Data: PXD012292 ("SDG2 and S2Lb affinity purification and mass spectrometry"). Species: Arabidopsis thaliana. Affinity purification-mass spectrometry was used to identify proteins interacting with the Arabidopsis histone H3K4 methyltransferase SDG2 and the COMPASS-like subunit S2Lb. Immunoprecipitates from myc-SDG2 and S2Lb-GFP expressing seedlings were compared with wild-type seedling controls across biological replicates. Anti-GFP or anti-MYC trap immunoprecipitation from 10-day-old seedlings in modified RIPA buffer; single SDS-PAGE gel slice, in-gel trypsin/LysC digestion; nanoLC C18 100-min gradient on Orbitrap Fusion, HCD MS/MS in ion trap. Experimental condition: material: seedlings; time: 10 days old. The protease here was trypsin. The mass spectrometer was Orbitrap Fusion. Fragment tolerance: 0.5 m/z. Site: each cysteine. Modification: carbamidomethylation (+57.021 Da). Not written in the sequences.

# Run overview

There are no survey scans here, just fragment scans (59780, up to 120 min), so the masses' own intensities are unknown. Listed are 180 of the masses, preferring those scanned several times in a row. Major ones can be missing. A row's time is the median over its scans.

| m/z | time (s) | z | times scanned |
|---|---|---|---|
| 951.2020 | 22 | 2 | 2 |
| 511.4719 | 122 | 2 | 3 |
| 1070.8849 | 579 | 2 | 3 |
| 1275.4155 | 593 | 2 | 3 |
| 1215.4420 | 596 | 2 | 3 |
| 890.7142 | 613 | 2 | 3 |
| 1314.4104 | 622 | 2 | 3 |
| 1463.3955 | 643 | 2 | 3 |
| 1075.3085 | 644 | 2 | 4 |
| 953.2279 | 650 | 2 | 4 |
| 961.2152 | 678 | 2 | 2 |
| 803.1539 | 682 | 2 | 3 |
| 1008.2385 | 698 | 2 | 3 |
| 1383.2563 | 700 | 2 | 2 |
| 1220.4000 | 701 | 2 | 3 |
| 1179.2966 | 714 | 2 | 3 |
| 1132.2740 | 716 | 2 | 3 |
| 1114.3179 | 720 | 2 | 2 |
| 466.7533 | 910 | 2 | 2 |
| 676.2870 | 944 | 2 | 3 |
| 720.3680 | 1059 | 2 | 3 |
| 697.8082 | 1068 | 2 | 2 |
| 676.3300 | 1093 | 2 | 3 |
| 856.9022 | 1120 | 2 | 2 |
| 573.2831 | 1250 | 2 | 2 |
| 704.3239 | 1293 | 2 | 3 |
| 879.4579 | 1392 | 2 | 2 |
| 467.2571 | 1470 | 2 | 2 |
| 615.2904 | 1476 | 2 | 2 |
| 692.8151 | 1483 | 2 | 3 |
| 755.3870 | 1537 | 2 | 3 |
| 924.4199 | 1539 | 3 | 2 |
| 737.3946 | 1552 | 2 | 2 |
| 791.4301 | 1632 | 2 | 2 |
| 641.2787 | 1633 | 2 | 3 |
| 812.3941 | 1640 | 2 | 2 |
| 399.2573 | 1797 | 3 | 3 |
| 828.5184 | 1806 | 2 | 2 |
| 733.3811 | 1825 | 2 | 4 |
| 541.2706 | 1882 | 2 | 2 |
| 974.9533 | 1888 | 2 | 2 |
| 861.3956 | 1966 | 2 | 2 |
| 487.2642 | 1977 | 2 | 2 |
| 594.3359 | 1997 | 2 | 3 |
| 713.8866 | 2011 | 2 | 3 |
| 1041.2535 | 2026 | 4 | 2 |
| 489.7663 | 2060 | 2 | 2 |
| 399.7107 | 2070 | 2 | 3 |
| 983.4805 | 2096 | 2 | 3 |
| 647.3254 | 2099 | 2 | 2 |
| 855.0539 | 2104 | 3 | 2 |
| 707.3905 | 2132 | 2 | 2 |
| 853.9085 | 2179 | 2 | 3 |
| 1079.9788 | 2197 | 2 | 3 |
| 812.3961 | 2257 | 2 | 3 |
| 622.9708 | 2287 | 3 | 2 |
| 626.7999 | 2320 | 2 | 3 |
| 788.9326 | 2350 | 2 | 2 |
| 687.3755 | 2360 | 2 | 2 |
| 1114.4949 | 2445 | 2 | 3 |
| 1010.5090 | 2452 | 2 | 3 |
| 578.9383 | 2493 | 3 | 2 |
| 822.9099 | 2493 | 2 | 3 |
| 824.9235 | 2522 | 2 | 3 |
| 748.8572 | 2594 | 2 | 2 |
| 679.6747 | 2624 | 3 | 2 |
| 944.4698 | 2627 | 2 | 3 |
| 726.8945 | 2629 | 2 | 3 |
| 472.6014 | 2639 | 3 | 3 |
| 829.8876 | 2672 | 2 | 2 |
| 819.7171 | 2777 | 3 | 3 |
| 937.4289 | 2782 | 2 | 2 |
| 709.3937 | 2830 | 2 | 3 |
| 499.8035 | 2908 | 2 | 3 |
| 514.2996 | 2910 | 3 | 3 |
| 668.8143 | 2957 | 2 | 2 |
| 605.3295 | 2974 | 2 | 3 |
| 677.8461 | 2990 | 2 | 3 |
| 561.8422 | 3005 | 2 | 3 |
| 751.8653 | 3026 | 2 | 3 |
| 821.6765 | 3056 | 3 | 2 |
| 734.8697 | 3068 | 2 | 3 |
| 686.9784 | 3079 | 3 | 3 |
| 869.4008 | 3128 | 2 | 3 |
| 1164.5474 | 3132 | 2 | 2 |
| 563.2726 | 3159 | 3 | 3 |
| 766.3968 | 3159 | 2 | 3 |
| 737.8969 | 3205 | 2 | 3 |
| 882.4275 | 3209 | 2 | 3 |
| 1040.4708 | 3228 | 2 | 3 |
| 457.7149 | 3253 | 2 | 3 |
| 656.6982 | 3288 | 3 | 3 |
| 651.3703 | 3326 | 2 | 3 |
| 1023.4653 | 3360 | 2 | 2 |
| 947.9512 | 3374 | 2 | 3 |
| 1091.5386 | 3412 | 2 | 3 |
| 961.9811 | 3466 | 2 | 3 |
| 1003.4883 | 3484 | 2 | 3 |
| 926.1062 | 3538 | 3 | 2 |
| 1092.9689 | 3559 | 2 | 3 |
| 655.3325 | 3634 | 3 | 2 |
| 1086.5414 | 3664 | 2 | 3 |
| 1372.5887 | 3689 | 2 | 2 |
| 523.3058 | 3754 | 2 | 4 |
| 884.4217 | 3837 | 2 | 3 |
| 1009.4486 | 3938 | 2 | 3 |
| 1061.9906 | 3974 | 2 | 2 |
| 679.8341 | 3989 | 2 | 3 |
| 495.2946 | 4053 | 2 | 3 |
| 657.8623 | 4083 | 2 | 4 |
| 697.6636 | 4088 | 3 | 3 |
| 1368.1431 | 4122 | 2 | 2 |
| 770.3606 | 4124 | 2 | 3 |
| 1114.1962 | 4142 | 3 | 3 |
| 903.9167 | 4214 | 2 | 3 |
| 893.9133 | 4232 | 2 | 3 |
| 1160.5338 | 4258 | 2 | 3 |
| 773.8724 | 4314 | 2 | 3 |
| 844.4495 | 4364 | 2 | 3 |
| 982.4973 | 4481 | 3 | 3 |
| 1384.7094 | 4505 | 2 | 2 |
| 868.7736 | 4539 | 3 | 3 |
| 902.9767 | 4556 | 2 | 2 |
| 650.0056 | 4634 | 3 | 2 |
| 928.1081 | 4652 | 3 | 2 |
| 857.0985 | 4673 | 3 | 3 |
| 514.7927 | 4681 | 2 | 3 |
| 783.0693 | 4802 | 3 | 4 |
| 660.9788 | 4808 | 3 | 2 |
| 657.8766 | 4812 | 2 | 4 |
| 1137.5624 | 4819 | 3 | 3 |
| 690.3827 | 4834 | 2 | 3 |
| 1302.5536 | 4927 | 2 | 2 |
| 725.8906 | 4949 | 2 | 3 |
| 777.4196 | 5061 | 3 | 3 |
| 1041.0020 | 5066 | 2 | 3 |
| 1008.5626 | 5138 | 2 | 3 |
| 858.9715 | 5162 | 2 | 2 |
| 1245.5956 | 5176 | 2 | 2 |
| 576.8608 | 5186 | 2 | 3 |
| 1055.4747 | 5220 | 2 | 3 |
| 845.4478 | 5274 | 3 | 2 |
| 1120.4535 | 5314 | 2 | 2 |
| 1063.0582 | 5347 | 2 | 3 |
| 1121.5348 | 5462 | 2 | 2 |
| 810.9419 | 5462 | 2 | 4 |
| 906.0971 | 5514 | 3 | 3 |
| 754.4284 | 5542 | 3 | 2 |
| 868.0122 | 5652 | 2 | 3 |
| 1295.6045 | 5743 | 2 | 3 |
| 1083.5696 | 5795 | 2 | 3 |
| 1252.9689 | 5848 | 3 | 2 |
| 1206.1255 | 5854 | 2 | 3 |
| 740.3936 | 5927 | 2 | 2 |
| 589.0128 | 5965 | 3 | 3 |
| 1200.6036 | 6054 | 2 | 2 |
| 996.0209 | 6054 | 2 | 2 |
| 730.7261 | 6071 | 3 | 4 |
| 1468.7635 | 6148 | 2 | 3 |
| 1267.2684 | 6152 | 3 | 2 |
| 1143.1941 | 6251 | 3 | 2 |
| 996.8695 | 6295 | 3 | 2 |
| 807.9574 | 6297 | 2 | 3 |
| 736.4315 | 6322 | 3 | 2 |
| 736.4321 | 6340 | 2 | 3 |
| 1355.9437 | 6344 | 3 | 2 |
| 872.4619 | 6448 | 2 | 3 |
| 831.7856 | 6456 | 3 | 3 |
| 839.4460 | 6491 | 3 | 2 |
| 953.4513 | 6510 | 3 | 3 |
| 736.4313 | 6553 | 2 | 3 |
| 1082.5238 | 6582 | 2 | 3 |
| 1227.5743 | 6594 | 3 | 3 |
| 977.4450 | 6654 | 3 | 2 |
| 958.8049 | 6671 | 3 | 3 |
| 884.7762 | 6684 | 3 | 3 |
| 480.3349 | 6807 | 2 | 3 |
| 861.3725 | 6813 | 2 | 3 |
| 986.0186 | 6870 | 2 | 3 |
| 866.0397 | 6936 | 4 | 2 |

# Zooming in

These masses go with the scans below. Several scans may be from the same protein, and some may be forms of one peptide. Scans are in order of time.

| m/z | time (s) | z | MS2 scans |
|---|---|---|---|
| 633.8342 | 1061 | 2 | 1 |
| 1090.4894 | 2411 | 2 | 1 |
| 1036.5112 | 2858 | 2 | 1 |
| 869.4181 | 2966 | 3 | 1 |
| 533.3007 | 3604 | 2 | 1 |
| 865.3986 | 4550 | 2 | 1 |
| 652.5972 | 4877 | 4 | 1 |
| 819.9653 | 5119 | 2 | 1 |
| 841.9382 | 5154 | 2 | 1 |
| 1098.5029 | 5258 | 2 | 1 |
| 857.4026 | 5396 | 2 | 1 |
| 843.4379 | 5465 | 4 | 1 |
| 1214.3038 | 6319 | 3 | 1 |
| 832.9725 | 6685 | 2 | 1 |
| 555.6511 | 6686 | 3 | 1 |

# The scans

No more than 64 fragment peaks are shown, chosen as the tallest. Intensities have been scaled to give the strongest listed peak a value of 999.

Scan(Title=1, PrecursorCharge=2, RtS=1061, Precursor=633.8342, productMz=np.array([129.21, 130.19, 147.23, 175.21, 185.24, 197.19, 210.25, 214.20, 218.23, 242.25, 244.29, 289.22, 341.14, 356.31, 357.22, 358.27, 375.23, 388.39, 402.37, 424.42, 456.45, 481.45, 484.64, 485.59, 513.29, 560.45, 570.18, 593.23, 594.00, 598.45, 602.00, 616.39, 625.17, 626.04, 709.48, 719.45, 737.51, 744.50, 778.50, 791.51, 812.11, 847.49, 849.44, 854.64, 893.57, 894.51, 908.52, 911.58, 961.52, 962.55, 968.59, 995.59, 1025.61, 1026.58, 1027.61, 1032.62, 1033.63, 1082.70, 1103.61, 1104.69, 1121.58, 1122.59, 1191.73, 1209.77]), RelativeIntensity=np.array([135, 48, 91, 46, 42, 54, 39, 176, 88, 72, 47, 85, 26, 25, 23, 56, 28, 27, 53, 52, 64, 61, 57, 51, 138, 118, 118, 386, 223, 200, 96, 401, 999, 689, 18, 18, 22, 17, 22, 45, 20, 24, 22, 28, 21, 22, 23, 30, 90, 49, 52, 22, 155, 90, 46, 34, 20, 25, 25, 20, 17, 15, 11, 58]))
What each peak is: y1 (147.23), y2 (218.23), y3 (289.22), y4 (402.37), y8 (911.58), y8²⁺ (456.45), y9 (968.59), y10 (1025.61), y11²⁺ (570.18), b2 (242.25), b4 (356.31), b7 (737.51), y1-H2O (129.21), y8-H2O (893.57), y8-NH3 (894.51), b7-H2O (719.45), b8-H2O (847.49), b9-NH3 (961.52), b10-NH3 (1032.62), b11-NH3 (1103.61), a2 (214.20), y10²⁺ or y5-NH3 (513.29), precursor-H2O²⁺ (625.17), b9-NH3 13C (962.55), y10 13C (1026.58), b10-NH3 13C (1033.63), b11-NH3 13C (1104.69)
What it could be:
1) QIGGPM[Oxidation]HQLAAK (0.99)

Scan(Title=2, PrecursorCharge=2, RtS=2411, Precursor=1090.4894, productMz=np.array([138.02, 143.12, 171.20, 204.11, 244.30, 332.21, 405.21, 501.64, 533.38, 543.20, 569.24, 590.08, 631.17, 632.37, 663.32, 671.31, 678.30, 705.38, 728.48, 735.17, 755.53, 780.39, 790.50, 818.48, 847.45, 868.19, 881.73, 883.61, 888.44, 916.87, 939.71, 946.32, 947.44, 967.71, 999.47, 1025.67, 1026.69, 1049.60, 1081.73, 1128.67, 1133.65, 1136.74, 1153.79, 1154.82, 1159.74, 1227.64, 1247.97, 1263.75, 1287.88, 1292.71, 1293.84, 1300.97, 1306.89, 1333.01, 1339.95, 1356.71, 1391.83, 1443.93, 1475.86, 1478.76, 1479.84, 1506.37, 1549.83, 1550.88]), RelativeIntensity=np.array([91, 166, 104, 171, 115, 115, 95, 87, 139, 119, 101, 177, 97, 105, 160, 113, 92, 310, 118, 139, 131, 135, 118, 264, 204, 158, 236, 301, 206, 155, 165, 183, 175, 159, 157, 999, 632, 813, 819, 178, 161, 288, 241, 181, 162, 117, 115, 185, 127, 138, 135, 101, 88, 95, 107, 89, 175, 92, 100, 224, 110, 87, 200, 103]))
What each peak is: y3 (405.21), y4 (533.38), y6 (705.38), y7 (818.48), y10 (1133.65), y12 (1391.83), y13 (1478.76), y14 (1549.83), y16²⁺ (883.61), b2 (171.20), b6 (631.17), b17²⁺ (888.44), a2 (143.12), precursor-H2O²⁺ (1081.73), y13 13C (1479.84), y14 13C (1550.88)
What it could be:
1) GIEDSEASEEVSEIGDKEEK (0.99)

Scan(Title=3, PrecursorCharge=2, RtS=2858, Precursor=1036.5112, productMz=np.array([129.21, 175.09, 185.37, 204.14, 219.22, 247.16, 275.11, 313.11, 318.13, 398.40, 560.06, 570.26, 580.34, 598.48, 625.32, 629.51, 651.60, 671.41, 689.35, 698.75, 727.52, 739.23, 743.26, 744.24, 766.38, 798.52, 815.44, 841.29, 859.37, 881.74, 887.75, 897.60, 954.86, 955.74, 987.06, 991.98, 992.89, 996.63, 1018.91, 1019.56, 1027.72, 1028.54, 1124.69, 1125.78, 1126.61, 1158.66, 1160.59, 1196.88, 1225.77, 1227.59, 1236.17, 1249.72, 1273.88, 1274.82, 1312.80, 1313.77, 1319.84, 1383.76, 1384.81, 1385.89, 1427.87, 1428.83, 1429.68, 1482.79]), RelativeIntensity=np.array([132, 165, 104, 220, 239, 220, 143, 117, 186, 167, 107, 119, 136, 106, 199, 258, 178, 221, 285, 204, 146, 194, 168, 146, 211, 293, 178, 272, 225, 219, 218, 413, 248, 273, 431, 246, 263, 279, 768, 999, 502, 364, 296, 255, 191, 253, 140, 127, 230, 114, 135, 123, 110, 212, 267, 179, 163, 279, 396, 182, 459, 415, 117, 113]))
What each peak is: y5 (651.60), y6 (798.52), y7 (897.60), y8 (996.63), y10 (1124.69), y11 (1225.77), y12 (1312.80), y13 (1383.76), y14 (1482.79), b2 (247.16), b3 (318.13), b7 (689.35), b14 (1274.82), y1-H2O (129.21), b7-H2O (671.41), b13-NH3 (1158.66), a2 (219.22), precursor-H2O²⁺ (1027.72), y10 13C (1125.78), y12 13C (1313.77)
What it could be:
1) M[Oxidation]VASGQVASTGAVVM[Oxidation]NYVQK (0.99)

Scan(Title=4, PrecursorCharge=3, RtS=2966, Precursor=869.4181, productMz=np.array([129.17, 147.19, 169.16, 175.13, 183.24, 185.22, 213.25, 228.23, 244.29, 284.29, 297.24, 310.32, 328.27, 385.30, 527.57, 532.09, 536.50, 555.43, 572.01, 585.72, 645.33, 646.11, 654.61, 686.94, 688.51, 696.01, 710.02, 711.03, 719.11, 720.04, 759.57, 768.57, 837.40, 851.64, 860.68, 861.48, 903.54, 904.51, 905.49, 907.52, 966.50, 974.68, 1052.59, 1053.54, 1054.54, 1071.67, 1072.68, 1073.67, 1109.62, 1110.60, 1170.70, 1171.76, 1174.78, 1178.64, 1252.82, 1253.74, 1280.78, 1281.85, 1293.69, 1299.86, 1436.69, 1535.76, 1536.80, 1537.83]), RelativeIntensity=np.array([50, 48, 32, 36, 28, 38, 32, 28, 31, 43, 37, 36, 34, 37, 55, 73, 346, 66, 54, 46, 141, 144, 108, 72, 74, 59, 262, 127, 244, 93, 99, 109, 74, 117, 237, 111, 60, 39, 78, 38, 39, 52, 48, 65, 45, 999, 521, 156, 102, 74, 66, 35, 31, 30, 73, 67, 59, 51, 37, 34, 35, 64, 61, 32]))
What each peak is: y1 (147.19), y6 (688.51), y8 (903.54), y10 (1071.67), y10²⁺ (536.50), y11 (1170.70), y12 (1299.86), y16²⁺ (851.64), b8 (905.49), b9 (1052.59), b10 (1109.62), b12²⁺ (654.61), b13 (1436.69), b13²⁺ (719.11), b14 (1535.76), b14²⁺ (768.57), y1-H2O (129.17), b12-H2O²⁺ (645.33), b13-H2O²⁺ (710.02), b14-H2O²⁺ (759.57), b17-H2O²⁺ (907.52), y8 13C (904.51), y10 13C (1072.68), b10 13C (1110.60), y11 13C (1171.76), b14 13C (1536.80)
What it could be:
1) FSLSHSVM[Oxidation]M[Oxidation]GPTEVPAQSPETTIK (0.99)

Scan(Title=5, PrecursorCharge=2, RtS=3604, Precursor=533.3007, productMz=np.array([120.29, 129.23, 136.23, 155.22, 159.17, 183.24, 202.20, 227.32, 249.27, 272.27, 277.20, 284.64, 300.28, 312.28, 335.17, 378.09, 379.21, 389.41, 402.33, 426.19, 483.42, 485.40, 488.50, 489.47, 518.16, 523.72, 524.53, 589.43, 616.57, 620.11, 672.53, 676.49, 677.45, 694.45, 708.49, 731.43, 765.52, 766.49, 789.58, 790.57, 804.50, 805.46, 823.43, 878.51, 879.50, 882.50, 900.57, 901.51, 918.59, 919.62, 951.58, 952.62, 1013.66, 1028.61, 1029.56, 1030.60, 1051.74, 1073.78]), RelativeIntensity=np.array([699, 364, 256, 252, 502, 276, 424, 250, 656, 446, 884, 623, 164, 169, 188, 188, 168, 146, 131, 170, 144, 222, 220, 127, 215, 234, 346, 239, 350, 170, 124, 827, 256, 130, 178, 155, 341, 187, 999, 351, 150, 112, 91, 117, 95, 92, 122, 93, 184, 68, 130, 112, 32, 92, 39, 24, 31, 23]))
What each peak is: y3 (389.41), y4 (488.50), y5 (589.43), y6 (676.49), y7 (789.58), y8 (918.59), b2 (277.20), y8-H2O (900.57), a2 (249.27), precursor-H2O²⁺ (524.53), y8 13C (919.62)
What it could be:
1) FEISTVLTR (0.99)

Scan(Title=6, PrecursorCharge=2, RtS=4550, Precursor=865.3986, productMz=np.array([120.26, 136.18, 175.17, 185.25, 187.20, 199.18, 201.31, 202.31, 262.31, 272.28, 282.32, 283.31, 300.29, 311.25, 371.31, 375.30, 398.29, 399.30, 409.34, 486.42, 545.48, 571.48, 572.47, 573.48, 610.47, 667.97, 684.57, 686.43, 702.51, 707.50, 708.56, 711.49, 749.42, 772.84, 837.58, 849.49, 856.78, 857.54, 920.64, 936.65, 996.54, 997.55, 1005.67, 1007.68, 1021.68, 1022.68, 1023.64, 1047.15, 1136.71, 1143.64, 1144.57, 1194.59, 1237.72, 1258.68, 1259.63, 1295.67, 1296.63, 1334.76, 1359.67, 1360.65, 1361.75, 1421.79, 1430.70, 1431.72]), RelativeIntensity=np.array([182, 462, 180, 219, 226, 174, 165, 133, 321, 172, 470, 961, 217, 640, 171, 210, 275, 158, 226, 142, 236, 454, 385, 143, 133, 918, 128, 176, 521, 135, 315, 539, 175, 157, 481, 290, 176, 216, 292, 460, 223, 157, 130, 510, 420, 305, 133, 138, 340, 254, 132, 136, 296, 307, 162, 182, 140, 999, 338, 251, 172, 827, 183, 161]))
What each peak is: y1 (175.17), y2 (262.31), y3 (409.34), y5 (686.43), y6 (849.49), y7 (996.54), y8 (1143.64), y9 (1258.68), y10 (1359.67), y11 (1430.70), b2 (187.20), b3 (300.29), b4 (371.31), b3-H2O (282.32), a3 (272.28), precursor-H2O²⁺ (856.78), imm F (120.26), imm Y (136.18), y7 13C (997.55), y8 13C (1144.57), y9 13C (1259.63), y10 13C (1360.65), y11 13C (1431.72)
What it could be:
1) VSLATDFM[Oxidation]YNYFSR (0.99)

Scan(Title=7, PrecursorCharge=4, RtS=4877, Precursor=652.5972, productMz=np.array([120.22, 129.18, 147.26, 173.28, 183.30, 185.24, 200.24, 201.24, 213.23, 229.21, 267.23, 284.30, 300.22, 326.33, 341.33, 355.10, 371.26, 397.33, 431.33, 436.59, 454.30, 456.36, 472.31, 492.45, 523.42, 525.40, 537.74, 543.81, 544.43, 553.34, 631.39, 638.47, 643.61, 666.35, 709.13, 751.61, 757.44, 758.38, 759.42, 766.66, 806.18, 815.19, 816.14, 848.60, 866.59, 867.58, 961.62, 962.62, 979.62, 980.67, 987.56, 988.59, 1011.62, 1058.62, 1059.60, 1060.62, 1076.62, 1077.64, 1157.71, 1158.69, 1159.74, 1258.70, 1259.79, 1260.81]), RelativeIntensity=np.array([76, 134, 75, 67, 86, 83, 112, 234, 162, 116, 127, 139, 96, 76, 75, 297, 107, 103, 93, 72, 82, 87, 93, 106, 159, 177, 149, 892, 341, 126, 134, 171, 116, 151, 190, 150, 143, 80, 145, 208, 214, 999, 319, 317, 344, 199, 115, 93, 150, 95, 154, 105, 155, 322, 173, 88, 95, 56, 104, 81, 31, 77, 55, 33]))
What each peak is: y1 (147.26), y2 (284.30), y3 (431.33), y5 (631.39), y6 (759.42), y8 (987.56), y9 (1058.62), y10 (1157.71), y11 (1258.70), y13²⁺ (709.13), y15²⁺ (815.19), y15³⁺ (543.81), b2 (229.21), b6 (638.47), b7 (751.61), b8 (866.59), b9 (979.62), b10 (1076.62), y1-H2O (129.18), y2-NH3 (267.23), y14-H2O²⁺ (757.44), b5-H2O (523.42), b8-H2O (848.60), b9-H2O (961.62), a2 (201.24), y14²⁺ or b15-H2O²⁺ (766.66), imm F (120.22), b8 13C (867.58), b9 13C (980.67), y8 13C (988.59), y9 13C (1059.60), b10 13C (1077.64), y10 13C (1158.69), y11 13C (1259.79)
What it could be:
1) EVLKAPLDLPDSATVADLQEAFHK (0.99)

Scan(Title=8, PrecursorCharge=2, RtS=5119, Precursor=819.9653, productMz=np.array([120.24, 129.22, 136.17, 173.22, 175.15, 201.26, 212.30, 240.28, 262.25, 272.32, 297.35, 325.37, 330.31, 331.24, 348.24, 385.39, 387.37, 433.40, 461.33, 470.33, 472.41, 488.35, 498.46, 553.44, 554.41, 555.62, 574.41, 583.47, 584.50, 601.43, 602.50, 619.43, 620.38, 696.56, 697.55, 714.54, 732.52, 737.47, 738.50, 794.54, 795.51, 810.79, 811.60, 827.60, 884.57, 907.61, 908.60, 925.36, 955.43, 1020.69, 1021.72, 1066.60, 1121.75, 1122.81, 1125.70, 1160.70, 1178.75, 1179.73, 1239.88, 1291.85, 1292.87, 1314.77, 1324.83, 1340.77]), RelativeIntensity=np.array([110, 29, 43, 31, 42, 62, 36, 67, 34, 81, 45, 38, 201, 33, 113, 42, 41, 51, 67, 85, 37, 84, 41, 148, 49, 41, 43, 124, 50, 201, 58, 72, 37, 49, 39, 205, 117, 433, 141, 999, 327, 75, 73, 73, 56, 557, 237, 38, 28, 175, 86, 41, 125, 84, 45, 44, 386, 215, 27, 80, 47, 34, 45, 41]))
What each peak is: y1 (175.15), y2 (272.32), y5 (553.44), y7 (737.47), y8 (794.54), y9 (907.61), y10 (1020.69), y11 (1121.75), y12 (1178.75), y13 (1291.85), b2 (201.26), b3 (348.24), b4 (461.33), b6 (619.43), b7 (732.52), y12-H2O (1160.70), b3-H2O (330.31), b6-H2O (601.43), b7-H2O (714.54), b8-H2O (827.60), b9-H2O (884.57), a2 (173.22), a4 (433.40), imm F (120.24), y5 13C (554.41), b6-H2O 13C (602.50), b6 13C (620.38), y7 13C (738.50), y8 13C (795.51), y9 13C (908.60), y10 13C (1021.72), y11 13C (1122.81), y12 13C (1179.73), y13 13C (1292.87)
What it could be:
1) ISFLGTLIGPSPPSPR (0.99)

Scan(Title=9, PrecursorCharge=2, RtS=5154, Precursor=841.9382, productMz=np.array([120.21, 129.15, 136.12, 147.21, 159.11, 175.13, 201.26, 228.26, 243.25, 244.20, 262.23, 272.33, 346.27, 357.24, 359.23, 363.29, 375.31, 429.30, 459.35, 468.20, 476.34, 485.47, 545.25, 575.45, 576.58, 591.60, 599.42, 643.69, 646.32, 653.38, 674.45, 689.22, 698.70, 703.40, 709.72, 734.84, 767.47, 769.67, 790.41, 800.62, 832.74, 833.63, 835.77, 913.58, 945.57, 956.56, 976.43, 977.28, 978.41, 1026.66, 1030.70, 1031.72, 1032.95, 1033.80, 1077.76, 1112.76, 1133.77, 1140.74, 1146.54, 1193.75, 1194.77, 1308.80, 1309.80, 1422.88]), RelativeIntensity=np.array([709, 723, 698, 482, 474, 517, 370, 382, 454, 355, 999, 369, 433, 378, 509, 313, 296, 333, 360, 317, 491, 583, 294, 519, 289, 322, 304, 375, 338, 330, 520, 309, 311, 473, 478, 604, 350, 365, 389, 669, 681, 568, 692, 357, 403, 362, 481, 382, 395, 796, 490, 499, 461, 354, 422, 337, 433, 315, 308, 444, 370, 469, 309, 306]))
What each peak is: y1 (147.21), y3 (363.29), y4 (476.34), y5 (575.45), y6 (674.45), y9 (1030.70), y10 (1193.75), y11 (1308.80), b2 (262.23), b3 (375.31), b5 (653.38), y1-H2O (129.15), b3-H2O (357.24), precursor-H2O²⁺ (832.74), imm Y (136.12), y10 13C (1194.77), y11 13C (1309.80)
What it could be:
1) FNLDYDQIVVLDTK (0.99)

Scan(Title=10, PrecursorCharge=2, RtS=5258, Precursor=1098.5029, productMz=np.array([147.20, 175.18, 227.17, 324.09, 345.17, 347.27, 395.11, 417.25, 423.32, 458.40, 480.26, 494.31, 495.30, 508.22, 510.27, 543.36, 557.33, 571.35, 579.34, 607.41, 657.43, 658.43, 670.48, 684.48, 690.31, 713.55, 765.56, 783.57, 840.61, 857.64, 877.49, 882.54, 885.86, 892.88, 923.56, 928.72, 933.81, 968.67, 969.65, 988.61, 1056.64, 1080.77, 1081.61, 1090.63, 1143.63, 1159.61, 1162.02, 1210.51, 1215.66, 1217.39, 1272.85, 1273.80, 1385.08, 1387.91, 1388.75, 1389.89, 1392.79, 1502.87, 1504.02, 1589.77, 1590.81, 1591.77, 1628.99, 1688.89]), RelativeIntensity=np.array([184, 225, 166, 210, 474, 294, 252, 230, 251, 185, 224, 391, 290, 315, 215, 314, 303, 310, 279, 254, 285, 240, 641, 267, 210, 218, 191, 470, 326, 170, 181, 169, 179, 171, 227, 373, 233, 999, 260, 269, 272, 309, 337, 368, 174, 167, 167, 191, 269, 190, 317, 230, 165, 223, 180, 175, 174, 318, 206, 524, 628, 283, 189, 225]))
What each peak is: y1 (147.20), y3 (347.27), y4 (494.31), y5 (657.43), y8 (968.67), y10 (1215.66), y11 (1272.85), y13 (1502.87), y14 (1589.77), y15 (1688.89), b3 (345.17), b4 (508.22), b5 (607.41), b11-H2O (1210.51), a4 (480.26), a5 (579.34), y8 13C (969.65), y11 13C (1273.80), y13 13C (1504.02), y14 13C (1590.81)
What it could be:
1) LACYVSDDGCSPLTYFSLK (0.99)

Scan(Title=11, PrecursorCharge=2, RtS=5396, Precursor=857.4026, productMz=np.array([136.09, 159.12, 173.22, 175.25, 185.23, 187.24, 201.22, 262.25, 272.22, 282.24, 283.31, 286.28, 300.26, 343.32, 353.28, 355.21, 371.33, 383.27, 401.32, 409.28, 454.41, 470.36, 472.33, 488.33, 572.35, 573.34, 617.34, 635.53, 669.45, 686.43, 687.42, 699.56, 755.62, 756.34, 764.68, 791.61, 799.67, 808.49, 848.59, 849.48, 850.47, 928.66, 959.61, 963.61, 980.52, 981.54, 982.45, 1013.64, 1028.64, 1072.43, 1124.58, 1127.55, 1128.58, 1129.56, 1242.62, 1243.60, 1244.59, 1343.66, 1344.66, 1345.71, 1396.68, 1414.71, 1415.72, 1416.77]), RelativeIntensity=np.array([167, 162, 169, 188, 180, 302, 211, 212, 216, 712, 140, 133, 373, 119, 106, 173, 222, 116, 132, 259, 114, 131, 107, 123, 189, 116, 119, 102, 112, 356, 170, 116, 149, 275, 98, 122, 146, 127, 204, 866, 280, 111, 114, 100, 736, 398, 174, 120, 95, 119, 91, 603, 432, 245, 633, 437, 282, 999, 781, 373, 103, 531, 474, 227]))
Relative to scan 6, the neutral mass is about 15.99 Da lighter. Recurring here: scan 6's b2, b3, b4, y1, y2, y3, y5 and y6. Moved by the same mass: scan 6's y7 to 980.52, y8 to 1127.55, y9 to 1242.62, y10 to 1343.66, y11 to 1414.71.
What each peak is: y1 (175.25), y2 (262.25), y3 (409.28), y4 (572.35), y5 (686.43), y6 (849.48), y7 (980.52), y8 (1127.55), y9 (1242.62), y10 (1343.66), y11 (1414.71), y12²⁺ (764.68), b2 (187.24), b3 (300.26), b4 (371.33), b5 (472.33), b9 (1028.64), y5-NH3 (669.45), y11-H2O (1396.68), y12-H2O²⁺ (755.62), b3-H2O (282.24), b4-H2O (353.28), b5-H2O (454.41), b10-H2O (1124.58), a2 (159.12), a3 (272.22), a4 (343.32), precursor-H2O²⁺ (848.59), imm Y (136.09), y5 13C (687.42), y6 13C (850.47), y7 13C (981.54), y8 13C (1128.58), y9 13C (1243.60), y10 13C (1344.66), y11 13C (1415.72)
What it could be:
1) VSLATDFMYNYFSR (0.99)

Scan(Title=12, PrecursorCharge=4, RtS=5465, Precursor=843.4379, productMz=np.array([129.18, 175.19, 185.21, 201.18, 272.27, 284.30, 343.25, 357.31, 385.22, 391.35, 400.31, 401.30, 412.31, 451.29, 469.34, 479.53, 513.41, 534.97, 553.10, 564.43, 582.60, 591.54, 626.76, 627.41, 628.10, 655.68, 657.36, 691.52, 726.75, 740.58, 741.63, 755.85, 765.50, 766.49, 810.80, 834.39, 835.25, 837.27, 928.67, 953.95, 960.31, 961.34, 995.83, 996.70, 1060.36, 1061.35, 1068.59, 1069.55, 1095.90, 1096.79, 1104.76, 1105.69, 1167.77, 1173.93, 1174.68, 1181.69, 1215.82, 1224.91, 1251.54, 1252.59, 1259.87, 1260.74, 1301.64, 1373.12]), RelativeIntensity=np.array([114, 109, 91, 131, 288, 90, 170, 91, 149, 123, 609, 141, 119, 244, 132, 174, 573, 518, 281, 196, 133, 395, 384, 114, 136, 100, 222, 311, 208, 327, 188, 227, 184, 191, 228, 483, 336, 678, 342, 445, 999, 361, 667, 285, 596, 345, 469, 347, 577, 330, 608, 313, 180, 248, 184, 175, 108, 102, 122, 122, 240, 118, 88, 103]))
What each peak is: y1 (175.19), y2 (272.27), y3 (343.25), y4 (400.31), y5 (513.41), y7 (740.58), y11 (1096.79), y12 (1167.77), y19²⁺ (960.31), y20²⁺ (995.83), y21²⁺ (1060.36), y22²⁺ (1095.90), b6 (657.36), b10 (1068.59), b11 (1181.69), b11²⁺ (591.54), b13²⁺ (691.52), b23²⁺ (1173.93), b25²⁺ (1259.87), b27²⁺ (1373.12), b28³⁺ (953.95), b10²⁺ or y16³⁺ (534.97), y4 13C (401.30), y7 13C (741.63), b10 13C (1069.55)
What it could be:
1) YIDHGAPADQLAEAGLM[Oxidation]PSHIAATALNLIGAPR (0.99)

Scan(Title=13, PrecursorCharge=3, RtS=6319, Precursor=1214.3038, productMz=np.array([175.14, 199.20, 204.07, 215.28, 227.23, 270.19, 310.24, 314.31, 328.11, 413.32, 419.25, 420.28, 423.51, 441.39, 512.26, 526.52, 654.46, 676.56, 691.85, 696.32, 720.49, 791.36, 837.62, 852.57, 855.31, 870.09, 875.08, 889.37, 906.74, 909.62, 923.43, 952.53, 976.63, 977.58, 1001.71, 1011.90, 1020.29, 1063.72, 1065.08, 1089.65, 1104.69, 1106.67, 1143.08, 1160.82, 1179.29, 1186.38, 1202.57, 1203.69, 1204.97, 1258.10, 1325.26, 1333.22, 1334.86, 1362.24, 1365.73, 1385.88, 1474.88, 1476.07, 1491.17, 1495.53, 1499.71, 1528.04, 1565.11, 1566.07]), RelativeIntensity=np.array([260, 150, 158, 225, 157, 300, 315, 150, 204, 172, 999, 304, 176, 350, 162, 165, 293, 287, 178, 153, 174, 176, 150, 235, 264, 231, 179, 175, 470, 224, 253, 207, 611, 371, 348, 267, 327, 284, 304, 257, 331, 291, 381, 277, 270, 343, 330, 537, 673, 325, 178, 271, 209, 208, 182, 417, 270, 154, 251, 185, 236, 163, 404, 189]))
What each peak is: y1 (175.14), y3 (419.25), y5²⁺ (310.24), y6 (676.56), y9 (976.63), y10 (1089.65), y11 (1203.69), y14 (1474.88), y16²⁺ (855.31), y29²⁺ (1565.11), b4 (441.39), b5 (512.26), b13²⁺ (696.32), b7-H2O (720.49), b22-H2O²⁺ (1160.82), a2 (215.28), a4 or b8²⁺ (413.32), y3 13C (420.28), y9 13C (977.58), y14 13C (1476.07)
What it could be:
1) IEPTAPESQVLKPSDIILSFDGVNIANDGTVPFR picked at isotope +1 (0.85)

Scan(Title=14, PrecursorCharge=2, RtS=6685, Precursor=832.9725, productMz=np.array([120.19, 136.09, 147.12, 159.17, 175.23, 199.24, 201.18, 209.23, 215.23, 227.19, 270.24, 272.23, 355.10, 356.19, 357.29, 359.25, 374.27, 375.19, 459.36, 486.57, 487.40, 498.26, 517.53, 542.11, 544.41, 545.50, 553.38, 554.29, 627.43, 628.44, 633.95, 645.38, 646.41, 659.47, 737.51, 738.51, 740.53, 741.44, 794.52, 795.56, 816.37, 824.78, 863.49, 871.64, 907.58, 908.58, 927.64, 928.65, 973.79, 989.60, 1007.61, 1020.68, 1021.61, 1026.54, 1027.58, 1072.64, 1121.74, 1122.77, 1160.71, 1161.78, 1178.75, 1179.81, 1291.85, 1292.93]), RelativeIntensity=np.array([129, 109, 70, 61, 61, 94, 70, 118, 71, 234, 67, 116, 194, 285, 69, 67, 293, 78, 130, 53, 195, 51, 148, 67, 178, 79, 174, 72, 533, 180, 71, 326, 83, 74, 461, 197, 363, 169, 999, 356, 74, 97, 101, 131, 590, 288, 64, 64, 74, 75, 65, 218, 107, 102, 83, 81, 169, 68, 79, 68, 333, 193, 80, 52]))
Compared with scan 8, the neutral mass is about 26.01 Da heavier. Recurring here: that scan's y5, y7, y8, y9, y10, y11, y12 and y13. Moved by the same mass: that scan's b2 to 227.19, b3 to 374.27, b4 to 487.40, b6 to 645.38.
What each peak is: y1 (175.23), y2 (272.23), y3 (359.25), y5 (553.38), y7 (737.51), y8 (794.52), y9 (907.58), y10 (1020.68), y11 (1121.74), y12 (1178.75), y13 (1291.85), b2 (227.19), b3 (374.27), b4 (487.40), b5 (544.41), b6 (645.38), b8 (871.64), b9 (928.65), y12-H2O (1160.71), b2-H2O (209.23), b3-H2O (356.19), b6-H2O (627.43), b7-H2O (740.53), b10-H2O (1007.61), a2 (199.24), a4 (459.36), imm F (120.19), b3 13C (375.19), b5 13C (545.50), y5 13C (554.29), b6-H2O 13C (628.44), b6 13C (646.41), y7 13C (738.51), b7-H2O 13C (741.44), y8 13C (795.56), y9 13C (908.58), y10 13C (1021.61), y11 13C (1122.77), y12 13C (1179.81), y13 13C (1292.93)
What it could be:
1) [Delta:H(2)C(2)]-ISFLGTLIGPSPPSPR (0.85)

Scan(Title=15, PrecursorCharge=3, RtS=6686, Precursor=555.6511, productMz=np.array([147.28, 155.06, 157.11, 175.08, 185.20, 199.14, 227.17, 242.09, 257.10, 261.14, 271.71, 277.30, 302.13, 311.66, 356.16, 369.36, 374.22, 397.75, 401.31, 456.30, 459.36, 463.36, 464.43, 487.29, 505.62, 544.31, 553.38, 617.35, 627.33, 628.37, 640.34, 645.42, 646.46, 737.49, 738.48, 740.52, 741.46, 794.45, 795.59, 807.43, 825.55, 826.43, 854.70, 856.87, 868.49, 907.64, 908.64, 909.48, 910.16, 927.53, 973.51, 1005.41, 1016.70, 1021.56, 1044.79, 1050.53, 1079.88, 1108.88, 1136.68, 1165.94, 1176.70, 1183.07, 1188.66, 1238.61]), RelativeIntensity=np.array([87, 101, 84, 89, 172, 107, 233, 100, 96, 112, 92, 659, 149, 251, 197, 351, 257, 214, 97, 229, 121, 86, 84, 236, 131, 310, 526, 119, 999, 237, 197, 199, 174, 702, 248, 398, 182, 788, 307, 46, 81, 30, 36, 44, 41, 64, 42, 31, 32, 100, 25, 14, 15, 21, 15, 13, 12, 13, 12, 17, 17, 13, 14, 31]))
Same neutral mass as scan 14, at another charge and at about the same time. Recurring here: scan 14's b4, b5, b6, y1, y5, y7, y8 and y9.
What each peak is: y1 (175.08), y4 (456.30), y5 (553.38), y5²⁺ (277.30), y6 (640.34), y7 (737.49), y7²⁺ (369.36), y8 (794.45), y8²⁺ (397.75), y9 (907.64), b2 (227.17), b3 (374.22), b4 (487.29), b5 (544.31), b6 (645.42), y1-H2O (157.11), b3-H2O (356.16), b6-H2O (627.33), b7-H2O (740.52), a2 (199.14), a4 (459.36), a6 (617.35), b6-H2O 13C (628.37), y7 13C (738.48), b7-H2O 13C (741.46), y8 13C (795.59), y9 13C (908.64)
What it could be:
1) [Delta:H(2)C(2)]-ISFLGTLIGPSPPSPR (0.85)

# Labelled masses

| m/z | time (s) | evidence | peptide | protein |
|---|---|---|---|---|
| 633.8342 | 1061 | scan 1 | QIGGPM[Oxidation]HQLAAK | DXS |
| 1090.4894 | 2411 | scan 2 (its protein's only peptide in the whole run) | GIEDSEASEEVSEIGDKEEK | CRM domain-containing protein (A0A654FWU6) (rests on one peptide) |
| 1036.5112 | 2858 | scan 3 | M[Oxidation]VASGQVASTGAVVM[Oxidation]NYVQK | Serine/threonine-protein phosphatase (A0A7G2EP35) |
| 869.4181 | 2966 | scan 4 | FSLSHSVM[Oxidation]M[Oxidation]GPTEVPAQSPETTIK | Serine/threonine-protein phosphatase (A0A7G2EP35) |
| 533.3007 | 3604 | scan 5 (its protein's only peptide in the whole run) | FEISTVLTR | MDH9.17 (rests on one peptide) |
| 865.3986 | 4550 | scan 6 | VSLATDFM[Oxidation]YNYFSR | Serine/threonine-protein phosphatase (A0A7G2EP35) |
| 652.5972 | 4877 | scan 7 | EVLKAPLDLPDSATVADLQEAFHK | ECR |
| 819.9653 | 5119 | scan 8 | ISFLGTLIGPSPPSPR | SBT1.4 |
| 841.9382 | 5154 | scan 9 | FNLDYDQIVVLDTK | DEGP9 |
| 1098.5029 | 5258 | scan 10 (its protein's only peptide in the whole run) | LACYVSDDGCSPLTYFSLK | CSLB3 (or a close relative) (rests on one peptide) |
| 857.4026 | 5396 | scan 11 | VSLATDFMYNYFSR | Serine/threonine-protein phosphatase (A0A7G2EP35) |
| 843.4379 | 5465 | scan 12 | YIDHGAPADQLAEAGLM[Oxidation]PSHIAATALNLIGAPR | DXS |
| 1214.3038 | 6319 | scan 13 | IEPTAPESQVLKPSDIILSFDGVNIANDGTVPFR picked at isotope +1 | DEGP9 |
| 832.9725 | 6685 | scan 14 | [Delta:H(2)C(2)]-ISFLGTLIGPSPPSPR | SBT1.4 |
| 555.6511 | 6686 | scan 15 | [Delta:H(2)C(2)]-ISFLGTLIGPSPPSPR | SBT1.4 |

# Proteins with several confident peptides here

- Scans 1 and 12: 2 peptides of 1-deoxy-D-xylulose-5-phosphate synthase, chloroplastic (DXS, Q38854). These scans cover residues 293-304 and 681-713 of its 717 residues.
- Scans 3, 4, 6 and 11: 3 peptides of Serine/threonine-protein phosphatase (AT9943_LOCUS11533, A0A7G2EP35). These scans cover residues 906-929, 1050-1069 and 1074-1087 of its 1150 residues.
- Scans 9 and 13: 2 peptides of Protease Do-like 9 (DEGP9, Q9FL12). These scans cover residues 363-396 and 550-563 of its 592 residues.